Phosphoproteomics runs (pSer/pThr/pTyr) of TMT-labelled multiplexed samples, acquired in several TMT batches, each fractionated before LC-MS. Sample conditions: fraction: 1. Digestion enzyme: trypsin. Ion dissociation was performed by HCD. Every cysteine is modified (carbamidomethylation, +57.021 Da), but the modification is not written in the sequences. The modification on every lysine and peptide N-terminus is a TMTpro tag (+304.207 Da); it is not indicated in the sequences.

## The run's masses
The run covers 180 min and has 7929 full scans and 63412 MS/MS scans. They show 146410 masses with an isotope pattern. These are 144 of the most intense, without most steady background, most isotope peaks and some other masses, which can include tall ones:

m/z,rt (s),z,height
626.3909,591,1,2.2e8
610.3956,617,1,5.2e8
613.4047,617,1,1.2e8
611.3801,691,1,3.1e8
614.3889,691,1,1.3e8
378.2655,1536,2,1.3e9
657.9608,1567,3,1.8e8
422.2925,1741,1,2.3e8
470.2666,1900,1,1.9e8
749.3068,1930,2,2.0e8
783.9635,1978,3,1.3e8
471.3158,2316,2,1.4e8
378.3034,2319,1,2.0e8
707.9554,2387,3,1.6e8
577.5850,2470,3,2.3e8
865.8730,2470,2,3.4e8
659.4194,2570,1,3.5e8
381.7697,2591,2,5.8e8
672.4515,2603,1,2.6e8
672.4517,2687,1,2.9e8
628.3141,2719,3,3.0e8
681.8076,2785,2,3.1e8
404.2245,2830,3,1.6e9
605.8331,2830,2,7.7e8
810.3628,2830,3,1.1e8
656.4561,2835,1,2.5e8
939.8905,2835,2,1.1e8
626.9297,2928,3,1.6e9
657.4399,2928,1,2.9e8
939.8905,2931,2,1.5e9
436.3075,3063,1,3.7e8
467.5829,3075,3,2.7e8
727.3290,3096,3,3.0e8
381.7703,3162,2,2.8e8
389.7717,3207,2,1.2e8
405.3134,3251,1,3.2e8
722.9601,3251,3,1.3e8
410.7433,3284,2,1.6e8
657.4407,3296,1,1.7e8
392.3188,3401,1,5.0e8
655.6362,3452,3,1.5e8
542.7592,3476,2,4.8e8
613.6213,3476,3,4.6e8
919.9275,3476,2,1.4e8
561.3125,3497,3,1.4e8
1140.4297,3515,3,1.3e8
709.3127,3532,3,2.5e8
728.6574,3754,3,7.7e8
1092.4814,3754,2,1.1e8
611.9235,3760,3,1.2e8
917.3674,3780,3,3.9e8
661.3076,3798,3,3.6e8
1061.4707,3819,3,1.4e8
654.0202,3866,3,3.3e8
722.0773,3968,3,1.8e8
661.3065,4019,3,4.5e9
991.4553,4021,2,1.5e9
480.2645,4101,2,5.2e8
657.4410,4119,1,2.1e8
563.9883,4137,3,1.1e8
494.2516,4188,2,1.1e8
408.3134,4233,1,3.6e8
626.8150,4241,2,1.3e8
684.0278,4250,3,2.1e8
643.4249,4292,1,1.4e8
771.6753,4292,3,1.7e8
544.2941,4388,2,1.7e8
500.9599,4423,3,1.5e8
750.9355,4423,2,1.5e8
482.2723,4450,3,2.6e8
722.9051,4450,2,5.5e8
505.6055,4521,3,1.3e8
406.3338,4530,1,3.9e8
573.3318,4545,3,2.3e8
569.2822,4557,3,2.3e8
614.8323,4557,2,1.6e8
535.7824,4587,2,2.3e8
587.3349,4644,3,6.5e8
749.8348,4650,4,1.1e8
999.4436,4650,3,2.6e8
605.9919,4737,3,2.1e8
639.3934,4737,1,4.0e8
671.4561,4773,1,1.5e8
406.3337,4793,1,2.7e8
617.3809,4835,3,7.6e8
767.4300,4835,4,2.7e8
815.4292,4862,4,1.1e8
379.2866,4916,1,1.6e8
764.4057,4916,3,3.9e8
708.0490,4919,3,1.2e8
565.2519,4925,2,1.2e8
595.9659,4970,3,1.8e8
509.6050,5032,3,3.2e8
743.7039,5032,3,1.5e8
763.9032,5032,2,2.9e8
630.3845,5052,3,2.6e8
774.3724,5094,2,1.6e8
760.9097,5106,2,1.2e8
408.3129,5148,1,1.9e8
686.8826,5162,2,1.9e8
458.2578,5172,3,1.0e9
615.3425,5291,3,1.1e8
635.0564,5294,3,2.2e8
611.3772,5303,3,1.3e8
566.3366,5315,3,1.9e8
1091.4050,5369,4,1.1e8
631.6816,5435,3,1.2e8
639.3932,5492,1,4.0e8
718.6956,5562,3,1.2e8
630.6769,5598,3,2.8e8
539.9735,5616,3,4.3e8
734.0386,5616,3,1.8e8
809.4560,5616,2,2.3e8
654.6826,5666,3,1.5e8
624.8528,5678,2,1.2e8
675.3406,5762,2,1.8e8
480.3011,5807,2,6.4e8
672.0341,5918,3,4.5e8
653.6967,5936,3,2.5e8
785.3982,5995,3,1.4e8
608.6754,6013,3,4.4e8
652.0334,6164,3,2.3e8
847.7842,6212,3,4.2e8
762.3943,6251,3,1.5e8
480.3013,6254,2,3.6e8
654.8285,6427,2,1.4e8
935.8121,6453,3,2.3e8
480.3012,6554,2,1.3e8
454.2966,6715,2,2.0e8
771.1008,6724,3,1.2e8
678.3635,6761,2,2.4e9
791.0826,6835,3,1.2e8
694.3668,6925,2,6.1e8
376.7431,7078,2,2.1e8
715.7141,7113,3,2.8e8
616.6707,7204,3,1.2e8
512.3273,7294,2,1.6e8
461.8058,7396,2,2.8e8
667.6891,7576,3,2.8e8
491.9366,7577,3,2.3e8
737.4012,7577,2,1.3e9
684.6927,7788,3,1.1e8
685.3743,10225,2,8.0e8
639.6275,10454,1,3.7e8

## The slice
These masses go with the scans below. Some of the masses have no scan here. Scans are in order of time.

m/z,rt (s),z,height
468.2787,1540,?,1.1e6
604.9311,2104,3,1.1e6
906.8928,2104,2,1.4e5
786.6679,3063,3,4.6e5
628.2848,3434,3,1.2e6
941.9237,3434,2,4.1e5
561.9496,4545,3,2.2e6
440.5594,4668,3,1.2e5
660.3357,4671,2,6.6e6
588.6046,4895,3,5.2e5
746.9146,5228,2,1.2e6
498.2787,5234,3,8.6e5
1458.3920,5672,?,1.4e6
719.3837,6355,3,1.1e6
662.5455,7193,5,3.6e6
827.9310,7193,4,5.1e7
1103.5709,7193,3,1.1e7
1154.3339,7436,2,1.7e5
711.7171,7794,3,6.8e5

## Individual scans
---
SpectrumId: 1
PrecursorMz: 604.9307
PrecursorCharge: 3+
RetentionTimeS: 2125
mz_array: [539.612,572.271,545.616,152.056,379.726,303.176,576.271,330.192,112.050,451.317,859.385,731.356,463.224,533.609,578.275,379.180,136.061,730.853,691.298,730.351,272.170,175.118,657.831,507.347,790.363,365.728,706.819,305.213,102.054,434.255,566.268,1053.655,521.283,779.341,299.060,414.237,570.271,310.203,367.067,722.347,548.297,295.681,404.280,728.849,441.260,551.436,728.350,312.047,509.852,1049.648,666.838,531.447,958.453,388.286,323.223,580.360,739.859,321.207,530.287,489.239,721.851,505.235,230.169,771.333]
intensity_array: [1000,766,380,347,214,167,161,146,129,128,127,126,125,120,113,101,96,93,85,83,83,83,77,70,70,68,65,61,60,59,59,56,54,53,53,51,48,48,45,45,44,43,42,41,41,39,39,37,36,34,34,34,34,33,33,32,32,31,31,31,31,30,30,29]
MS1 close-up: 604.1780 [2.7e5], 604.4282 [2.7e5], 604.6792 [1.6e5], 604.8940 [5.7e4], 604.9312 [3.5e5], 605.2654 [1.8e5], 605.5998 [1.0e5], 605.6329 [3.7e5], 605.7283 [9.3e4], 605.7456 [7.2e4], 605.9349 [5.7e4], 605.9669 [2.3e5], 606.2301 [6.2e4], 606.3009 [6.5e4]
What each peak is:
102.054: imm. E
175.118: y1
295.681: b2^2
303.176: y2
305.213: tag ion
330.192: b3-H3PO4^2
379.180: b3^2
379.726: b4-H3PO4^2
434.255: b1
463.224: b5-H3PO4^2
489.239: y4
570.271: b7-H3PO4^2
572.271: p-H3PO4^3
576.271: y5
691.298: y6
706.819: b10-H3PO4^2
790.363: y7
859.385: y8-H3PO4
958.453: y9-H3PO4
Peptide: ERS[Phospho]VS[Phospho]VDSGEQR
Probability correct: 0.99

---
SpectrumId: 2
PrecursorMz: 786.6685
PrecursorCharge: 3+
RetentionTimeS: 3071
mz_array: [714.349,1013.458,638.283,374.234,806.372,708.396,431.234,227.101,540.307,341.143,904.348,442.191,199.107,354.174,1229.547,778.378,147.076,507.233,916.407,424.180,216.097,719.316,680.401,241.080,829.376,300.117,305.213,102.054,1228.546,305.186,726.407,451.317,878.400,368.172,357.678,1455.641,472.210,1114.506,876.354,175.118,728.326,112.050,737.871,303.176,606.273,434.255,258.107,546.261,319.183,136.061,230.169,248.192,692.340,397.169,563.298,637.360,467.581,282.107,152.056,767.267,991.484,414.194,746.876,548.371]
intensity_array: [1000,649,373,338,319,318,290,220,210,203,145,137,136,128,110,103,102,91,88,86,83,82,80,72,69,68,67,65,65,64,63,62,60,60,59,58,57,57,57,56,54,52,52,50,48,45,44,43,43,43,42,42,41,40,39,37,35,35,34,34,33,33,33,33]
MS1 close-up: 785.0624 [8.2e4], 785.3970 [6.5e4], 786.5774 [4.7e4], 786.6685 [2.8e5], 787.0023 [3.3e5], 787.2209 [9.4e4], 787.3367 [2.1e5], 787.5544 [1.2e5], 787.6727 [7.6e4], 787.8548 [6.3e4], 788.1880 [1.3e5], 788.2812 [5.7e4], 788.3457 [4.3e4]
What each peak is:
102.054: imm. E
175.118: y1
199.107: internal TP
216.097: internal NT
227.101: internal PE
282.107: internal PSD-H2O
300.117: internal PSD
303.176: y3
305.213: tag ion
341.143: internal PEN
357.678: y7^2
397.169: internal PSDP
431.234: y4
442.191: internal PENT
472.210: b1
507.233: y10^2
546.261: y5
638.283: b3-H3PO4
714.349: y7
719.316: y14-NH3^2
806.372: b5-H3PO4
829.376: y8
876.354: a5
904.348: b5
916.407: y9
1013.458: y10
1114.506: y11
1228.546: y12
Peptide: S[Phospho]PS[Phospho]PAPENTPSDPADQGAR
Probability correct: 0.99

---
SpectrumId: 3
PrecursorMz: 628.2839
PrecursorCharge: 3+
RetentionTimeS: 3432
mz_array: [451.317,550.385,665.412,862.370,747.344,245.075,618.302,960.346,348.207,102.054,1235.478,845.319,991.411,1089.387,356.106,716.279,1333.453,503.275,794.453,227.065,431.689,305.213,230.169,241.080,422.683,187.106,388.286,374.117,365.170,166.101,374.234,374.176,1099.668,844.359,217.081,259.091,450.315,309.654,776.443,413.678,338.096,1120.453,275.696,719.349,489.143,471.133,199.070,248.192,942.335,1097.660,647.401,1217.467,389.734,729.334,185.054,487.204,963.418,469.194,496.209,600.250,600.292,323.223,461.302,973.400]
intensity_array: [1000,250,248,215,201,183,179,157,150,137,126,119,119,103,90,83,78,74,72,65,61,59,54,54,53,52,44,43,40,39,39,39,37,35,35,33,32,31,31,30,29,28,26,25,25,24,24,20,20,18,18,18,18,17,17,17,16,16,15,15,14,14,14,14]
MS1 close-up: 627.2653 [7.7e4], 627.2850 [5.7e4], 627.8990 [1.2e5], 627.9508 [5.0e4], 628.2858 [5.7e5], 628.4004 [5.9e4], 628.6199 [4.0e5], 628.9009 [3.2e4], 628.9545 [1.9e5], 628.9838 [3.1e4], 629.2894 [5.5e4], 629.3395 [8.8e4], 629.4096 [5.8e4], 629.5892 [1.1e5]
What each peak is:
102.054: imm. E
217.081: internal ED-CO
227.065: internal ED-H2O
241.080: internal EE-H2O
245.075: internal ED
259.091: internal EE
275.696: y2^2
305.213: tag ion
356.106: internal EDE-H2O
374.117: internal EDE
451.317: y1
489.143: internal EDED
503.275: b2-H3PO4
550.385: y2
618.302: b3-H3PO4
647.401: y3-H2O
665.412: y3
716.279: b3
747.344: b4-H3PO4
776.443: y4-H2O
794.453: y4
845.319: b4
862.370: b5-H3PO4
942.335: b5-H2O
960.346: b5
991.411: b6-H3PO4
1089.387: b6
1120.453: b7-H3PO4
1235.478: b8-H3PO4
1333.453: b8
Peptide: S[Phospho]EDEDEEDVK
Probability correct: 0.99

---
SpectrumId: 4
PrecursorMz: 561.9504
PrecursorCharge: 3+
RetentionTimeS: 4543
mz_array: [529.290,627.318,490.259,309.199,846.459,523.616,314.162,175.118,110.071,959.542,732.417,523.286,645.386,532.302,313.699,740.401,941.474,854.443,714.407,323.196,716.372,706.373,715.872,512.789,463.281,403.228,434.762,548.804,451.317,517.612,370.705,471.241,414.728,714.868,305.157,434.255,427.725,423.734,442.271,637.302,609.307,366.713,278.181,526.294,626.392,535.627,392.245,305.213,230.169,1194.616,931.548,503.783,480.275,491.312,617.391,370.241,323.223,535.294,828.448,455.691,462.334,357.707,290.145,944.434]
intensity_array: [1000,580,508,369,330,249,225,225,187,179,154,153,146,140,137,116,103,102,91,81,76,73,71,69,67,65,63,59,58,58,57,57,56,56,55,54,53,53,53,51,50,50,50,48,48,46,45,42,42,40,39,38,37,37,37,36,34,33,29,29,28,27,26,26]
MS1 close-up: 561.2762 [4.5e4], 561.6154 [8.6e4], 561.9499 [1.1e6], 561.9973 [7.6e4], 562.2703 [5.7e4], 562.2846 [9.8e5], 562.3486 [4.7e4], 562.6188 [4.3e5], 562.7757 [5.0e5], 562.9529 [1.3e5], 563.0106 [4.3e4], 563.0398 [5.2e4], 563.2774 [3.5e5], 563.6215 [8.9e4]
What each peak is:
110.071: imm. H
175.118: y1
290.145: y2
305.157: y5-H2O^2
305.213: tag ion
314.162: y5^2
370.705: y6^2
392.245: b1
403.228: y3
427.725: y7^2
463.281: b2
471.241: y8^2
490.259: y4
529.290: p-H3PO4^3
532.302: b3-H3PO4
548.804: b8-H3PO4^2
609.307: y5-H2O
627.318: y5
645.386: b4-H3PO4
706.373: b11-H3PO4^2
732.417: b5-H3PO4
740.401: y6
846.459: b6-H3PO4
854.443: y7
941.474: y8
944.434: b6
959.542: b7-H3PO4
1194.616: y11-H3PO4
Peptide: SAS[Phospho]LSNLHSLDR
Probability correct: 0.99

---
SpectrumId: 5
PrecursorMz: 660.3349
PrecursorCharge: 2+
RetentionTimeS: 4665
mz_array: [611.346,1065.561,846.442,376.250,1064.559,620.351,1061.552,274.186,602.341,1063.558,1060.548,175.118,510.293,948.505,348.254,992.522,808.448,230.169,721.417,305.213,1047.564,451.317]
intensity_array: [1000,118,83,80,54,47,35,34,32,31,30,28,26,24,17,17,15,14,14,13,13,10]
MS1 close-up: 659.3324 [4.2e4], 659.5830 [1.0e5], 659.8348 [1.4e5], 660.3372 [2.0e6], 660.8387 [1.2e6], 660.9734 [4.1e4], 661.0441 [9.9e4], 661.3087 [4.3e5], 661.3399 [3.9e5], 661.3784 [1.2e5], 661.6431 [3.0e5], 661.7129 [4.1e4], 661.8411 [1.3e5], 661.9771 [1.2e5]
What each peak is:
175.118: y1
274.186: y2
305.213: tag ion
348.254: a1
376.250: b1
611.346: p-H3PO4^2
721.417: b4
808.448: b5
846.442: y8-H3PO4
948.505: b7-H3PO4
1047.564: b8-H3PO4
Peptide: APTFSAS[Phospho]VR
Probability correct: 0.95

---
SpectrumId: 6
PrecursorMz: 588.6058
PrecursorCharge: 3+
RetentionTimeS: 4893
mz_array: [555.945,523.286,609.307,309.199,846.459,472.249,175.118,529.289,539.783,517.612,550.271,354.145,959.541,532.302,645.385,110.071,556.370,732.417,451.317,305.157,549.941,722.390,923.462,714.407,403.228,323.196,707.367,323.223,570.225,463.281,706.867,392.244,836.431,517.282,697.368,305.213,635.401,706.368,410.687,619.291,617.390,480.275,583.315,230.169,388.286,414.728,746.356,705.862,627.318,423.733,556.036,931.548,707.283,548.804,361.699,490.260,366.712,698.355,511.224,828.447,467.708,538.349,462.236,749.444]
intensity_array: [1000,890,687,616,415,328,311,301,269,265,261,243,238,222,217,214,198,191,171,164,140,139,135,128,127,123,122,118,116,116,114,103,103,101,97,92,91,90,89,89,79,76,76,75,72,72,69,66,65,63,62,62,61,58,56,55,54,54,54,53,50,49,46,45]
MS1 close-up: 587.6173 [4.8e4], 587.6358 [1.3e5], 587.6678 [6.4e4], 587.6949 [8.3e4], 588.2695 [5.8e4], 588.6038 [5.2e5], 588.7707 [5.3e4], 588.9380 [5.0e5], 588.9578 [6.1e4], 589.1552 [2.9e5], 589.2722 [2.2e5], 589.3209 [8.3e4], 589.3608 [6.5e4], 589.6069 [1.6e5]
Relative to scan 4, this peptide measures about 79.97 Da heavier. The peaks in common include that scan's b1, b2, y1 and y3. Shifted by that mass, divided by the ion's charge: scan 4's y4 to 570.225, y5 to 707.283, y5^2 to 354.145, y6^2 to 410.687, y7^2 to 467.708.
What each peak is:
110.071: imm. H
175.118: y1
305.157: y5-H3PO4^2
305.213: tag ion
354.145: y5^2
361.699: y6-H3PO4^2
392.244: b1
403.228: y3
410.687: y6^2
462.236: y8-H3PO4^2
463.281: b2
467.708: y7^2
472.249: y4-H3PO4
511.224: y8^2
532.302: b3-H3PO4
548.804: b8-H3PO4^2
555.945: p-H3PO4^3
570.225: y4
609.307: y5-H3PO4
645.385: b4-H3PO4
707.283: y5
722.390: y6-H3PO4
732.417: b5-H3PO4
746.356: b11-H3PO4^2
836.431: y7-H3PO4
846.459: b6-H3PO4
923.462: y8-H3PO4
959.541: b7-H3PO4
Peptide: SAS[Phospho]LSNLHS[Phospho]LDR
Probability correct: 0.95

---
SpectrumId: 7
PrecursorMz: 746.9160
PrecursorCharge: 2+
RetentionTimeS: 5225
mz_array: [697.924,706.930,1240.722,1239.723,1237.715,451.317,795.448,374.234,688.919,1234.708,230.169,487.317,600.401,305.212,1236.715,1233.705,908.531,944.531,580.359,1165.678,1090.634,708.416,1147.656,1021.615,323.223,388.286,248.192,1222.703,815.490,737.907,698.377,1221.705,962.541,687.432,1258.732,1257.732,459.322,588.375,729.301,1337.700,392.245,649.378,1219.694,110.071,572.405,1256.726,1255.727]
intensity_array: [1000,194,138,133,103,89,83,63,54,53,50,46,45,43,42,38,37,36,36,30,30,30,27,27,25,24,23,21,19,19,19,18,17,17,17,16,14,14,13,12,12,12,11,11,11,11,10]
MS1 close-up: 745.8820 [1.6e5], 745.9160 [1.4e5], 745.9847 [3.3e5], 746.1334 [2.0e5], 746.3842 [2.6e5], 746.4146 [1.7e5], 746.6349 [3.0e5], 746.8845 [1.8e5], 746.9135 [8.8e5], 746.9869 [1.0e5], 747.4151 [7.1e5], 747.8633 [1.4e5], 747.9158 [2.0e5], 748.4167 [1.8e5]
What each peak is:
305.212: tag ion
451.317: y1
487.317: b2-H3PO4
580.359: y2
600.401: b3-H3PO4
687.432: b4-H3PO4
697.924: p-H3PO4^2
698.377: b3
708.416: y3
737.907: p-H2O^2
795.448: y4
815.490: b5-H3PO4
908.531: y5
944.531: b6-H3PO4
1021.615: y6
Peptide: S[Phospho]LLSQEK
Probability correct: 0.95

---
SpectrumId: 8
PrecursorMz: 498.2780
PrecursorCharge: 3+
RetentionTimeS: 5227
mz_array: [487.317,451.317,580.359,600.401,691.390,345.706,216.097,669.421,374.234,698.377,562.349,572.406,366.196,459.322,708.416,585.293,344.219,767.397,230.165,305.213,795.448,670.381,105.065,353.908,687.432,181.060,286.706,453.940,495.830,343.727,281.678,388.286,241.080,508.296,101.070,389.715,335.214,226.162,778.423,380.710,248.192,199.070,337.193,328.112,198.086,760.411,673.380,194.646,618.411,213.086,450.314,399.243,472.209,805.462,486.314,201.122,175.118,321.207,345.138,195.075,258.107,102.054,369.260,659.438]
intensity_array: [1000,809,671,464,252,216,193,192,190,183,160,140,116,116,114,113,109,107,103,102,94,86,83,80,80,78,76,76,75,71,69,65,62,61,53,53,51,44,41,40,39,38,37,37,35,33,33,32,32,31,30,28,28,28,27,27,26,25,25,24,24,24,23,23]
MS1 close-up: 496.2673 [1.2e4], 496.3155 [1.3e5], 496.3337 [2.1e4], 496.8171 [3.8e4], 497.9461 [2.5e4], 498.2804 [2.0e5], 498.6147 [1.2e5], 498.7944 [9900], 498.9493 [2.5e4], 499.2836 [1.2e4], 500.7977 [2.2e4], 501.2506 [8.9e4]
Same neutral mass as scan 7, in a different charge state and at about the same time. Recurring here: that scan's b3, y1, y2, y3 and y4.
What each peak is:
101.070: imm. Q
102.054: imm. E
198.086: internal SQ-H2O
201.122: internal LS
216.097: internal SQ
226.162: y1^2
258.107: internal QE
281.678: y2-H2O^2
305.213: tag ion
345.138: internal SQE
345.706: y3-H2O^2
389.715: y4-NH3^2
451.317: y1
472.209: b1
487.317: b2-H3PO4
562.349: y2-H2O
580.359: y2
585.293: b2
600.401: b3-H3PO4
670.381: a3
687.432: b4-H3PO4
691.390: y3-NH3
698.377: b3
708.416: y3
767.397: b4-H2O
778.423: y4-NH3
795.448: y4
Peptide: S[Phospho]LLSQEK
Probability correct: 0.99

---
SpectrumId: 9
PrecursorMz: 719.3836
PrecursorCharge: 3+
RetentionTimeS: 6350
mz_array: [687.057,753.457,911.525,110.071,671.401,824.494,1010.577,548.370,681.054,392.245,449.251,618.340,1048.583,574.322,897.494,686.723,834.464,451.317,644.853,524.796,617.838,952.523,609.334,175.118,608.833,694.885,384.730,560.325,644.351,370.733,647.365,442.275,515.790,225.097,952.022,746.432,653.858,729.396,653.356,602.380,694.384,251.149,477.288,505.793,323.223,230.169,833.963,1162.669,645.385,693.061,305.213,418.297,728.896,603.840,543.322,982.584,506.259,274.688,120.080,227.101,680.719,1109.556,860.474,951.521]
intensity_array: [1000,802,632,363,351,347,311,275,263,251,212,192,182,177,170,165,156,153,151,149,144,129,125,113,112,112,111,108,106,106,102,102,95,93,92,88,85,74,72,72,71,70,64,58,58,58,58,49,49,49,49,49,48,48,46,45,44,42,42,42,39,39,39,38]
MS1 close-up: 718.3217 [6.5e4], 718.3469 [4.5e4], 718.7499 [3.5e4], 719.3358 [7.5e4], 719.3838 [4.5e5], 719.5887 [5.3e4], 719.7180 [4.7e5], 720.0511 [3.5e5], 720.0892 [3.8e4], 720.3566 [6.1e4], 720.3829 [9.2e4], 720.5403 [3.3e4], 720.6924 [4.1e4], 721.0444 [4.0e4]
What each peak is:
110.071: imm. H
175.118: y1
225.097: internal HS
227.101: internal PE
251.149: internal LH
305.213: tag ion
392.245: b1
442.275: y4
515.790: y10-H2O^2
524.796: y10^2
543.322: y5
574.322: b8-H3PO4^2
602.380: b3
617.838: b9-H3PO4^2
618.340: b9-H3PO4^2+i
653.356: b10-H3PO4^2
653.858: b10-H3PO4^2+i
671.401: b4-H3PO4
686.723: p-H3PO4^3
694.384: y13^2
694.885: y13^2+i
728.896: y14-H3PO4^2
729.396: y14-H3PO4^2+i
753.457: y7
824.494: y8
833.963: y16-H3PO4^2
897.494: b6-H3PO4
911.525: y9
1010.577: b7-H3PO4
1048.583: y10
Peptide: SPIS[Phospho]PELHSAPLTPVAR
Probability correct: 0.99

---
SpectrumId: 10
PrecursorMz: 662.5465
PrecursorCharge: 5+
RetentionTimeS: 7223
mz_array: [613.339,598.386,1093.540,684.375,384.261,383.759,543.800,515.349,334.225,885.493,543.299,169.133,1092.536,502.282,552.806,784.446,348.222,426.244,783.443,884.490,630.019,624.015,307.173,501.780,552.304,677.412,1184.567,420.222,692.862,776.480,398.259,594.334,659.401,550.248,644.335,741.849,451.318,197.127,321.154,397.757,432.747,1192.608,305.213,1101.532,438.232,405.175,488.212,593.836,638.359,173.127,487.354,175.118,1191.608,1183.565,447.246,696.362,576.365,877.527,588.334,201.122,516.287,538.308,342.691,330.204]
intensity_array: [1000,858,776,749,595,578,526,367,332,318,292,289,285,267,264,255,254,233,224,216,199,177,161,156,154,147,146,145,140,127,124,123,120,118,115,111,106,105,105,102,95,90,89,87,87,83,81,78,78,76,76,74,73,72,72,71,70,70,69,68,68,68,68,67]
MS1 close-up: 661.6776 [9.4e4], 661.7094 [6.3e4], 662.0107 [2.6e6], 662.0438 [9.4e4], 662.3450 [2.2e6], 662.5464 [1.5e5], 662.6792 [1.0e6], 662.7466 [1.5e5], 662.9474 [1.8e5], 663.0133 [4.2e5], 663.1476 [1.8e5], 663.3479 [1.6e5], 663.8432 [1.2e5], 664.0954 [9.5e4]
What each peak is:
175.118: y1
305.213: tag ion
426.244: y4
576.365: b3
594.334: y6-H3PO4
644.335: y12-H3PO4^2
659.401: b4-H2O
677.412: b4
692.862: y13-H3PO4^2
741.849: y13^2
776.480: b5
877.527: b6
Peptide: AVTTVTQSTPVPGPSVPPPEELQVS[Phospho]PGPR
Probability correct: 0.85

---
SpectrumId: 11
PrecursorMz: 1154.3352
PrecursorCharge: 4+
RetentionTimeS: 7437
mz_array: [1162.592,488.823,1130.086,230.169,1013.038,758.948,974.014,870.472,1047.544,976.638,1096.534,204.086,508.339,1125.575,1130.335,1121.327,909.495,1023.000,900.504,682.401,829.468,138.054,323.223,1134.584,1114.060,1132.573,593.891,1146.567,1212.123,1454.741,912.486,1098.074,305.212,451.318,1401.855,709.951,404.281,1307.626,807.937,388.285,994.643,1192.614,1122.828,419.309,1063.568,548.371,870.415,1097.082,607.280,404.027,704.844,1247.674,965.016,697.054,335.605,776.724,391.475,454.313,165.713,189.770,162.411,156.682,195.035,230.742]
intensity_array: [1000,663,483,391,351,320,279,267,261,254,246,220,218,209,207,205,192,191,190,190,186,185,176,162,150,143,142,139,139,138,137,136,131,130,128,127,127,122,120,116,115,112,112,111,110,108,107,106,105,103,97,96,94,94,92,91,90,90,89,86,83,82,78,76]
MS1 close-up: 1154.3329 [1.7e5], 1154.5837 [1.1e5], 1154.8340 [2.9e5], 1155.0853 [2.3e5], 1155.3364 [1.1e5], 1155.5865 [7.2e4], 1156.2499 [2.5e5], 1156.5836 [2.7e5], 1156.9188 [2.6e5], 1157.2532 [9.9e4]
What each peak is:
305.212: tag ion
404.281: b1
451.318: y1
454.313: b3^2
488.823: b4-H3PO4^2
508.339: y2
593.891: b6-H3PO4^2
682.401: y4
758.948: b9-H3PO4^2
807.937: b9^2
829.468: y5
870.472: y10^2
900.504: y6
909.495: b12-H3PO4^2
974.014: b13-H3PO4^2
976.638: b4-H3PO4
1013.038: y13^2
1023.000: b13^2
1047.544: b14-H3PO4^2
1063.568: y7
1096.534: b14^2
1097.082: b15-H3PO4^2
1114.060: y15^2
1162.592: y16^2
1192.614: y8
1212.123: y17^2
1307.626: y9
1401.855: b8-H3PO4
Peptide: VKAS[Phospho]PITNDGEDEFVPSDGLDKDEYAFSSGK
Probability correct: 0.98

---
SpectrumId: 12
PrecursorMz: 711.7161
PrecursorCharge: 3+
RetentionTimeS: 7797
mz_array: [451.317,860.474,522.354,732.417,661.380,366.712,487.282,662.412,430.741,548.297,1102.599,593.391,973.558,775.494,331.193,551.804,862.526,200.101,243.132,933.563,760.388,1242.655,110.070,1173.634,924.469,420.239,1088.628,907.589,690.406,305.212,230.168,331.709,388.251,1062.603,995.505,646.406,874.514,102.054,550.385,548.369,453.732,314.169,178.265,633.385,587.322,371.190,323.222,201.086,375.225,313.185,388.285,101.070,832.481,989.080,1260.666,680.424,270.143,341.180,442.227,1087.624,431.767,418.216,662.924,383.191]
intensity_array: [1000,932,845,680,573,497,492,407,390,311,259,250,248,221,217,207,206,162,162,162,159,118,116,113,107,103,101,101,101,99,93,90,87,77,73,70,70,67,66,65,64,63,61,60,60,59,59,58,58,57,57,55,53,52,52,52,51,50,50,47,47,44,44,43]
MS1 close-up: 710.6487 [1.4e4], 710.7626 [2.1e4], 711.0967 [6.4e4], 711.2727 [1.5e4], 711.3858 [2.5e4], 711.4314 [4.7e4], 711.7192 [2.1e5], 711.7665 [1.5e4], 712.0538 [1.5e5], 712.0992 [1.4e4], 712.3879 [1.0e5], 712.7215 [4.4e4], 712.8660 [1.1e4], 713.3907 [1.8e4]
What each peak is:
101.070: imm. Q
102.054: imm. E
200.101: internal AQ
201.086: internal EA
243.132: internal LE
305.212: tag ion
313.185: internal QIA
314.169: internal LEA
331.709: y4-H3PO4^2
371.190: internal QLE
388.251: y5-H3PO4^2
420.239: b1
431.767: y6-H3PO4^2
442.227: internal AQLE
451.317: y1
522.354: y2
548.297: b2
593.391: y3
633.385: a3
661.380: b3
662.412: y4-H3PO4
732.417: b4
760.388: y4
775.494: y5-H3PO4
832.481: a5
860.474: b5
862.526: y6-H3PO4
933.563: y7-H3PO4
973.558: b6
1062.603: y8-H3PO4
1102.599: b7
1173.634: b8
1242.655: b9-H2O
1260.666: b9
Peptide: DQIAQLEASLS[Phospho]AAK
Probability correct: 0.99

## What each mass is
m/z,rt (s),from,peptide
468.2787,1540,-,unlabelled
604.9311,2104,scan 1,ERS[Phospho]VS[Phospho]VDSGEQR
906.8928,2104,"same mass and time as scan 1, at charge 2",ERS[Phospho]VS[Phospho]VDSGEQR
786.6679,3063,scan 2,S[Phospho]PS[Phospho]PAPENTPSDPADQGAR
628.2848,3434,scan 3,S[Phospho]EDEDEEDVK
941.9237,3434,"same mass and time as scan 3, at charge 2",S[Phospho]EDEDEEDVK
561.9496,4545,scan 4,SAS[Phospho]LSNLHSLDR
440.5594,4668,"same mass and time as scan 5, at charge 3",APTFSAS[Phospho]VR
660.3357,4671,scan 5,APTFSAS[Phospho]VR
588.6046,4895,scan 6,SAS[Phospho]LSNLHS[Phospho]LDR
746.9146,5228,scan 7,S[Phospho]LLSQEK
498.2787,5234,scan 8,S[Phospho]LLSQEK
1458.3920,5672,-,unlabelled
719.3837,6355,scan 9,SPIS[Phospho]PELHSAPLTPVAR
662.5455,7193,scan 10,AVTTVTQSTPVPGPSVPPPEELQVS[Phospho]PGPR
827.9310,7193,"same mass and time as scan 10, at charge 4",AVTTVTQSTPVPGPSVPPPEELQVS[Phospho]PGPR
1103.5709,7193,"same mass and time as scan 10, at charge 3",AVTTVTQSTPVPGPSVPPPEELQVS[Phospho]PGPR
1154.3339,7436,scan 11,VKAS[Phospho]PITNDGEDEFVPSDGLDKDEYAFSSGK
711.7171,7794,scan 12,DQIAQLEASLS[Phospho]AAK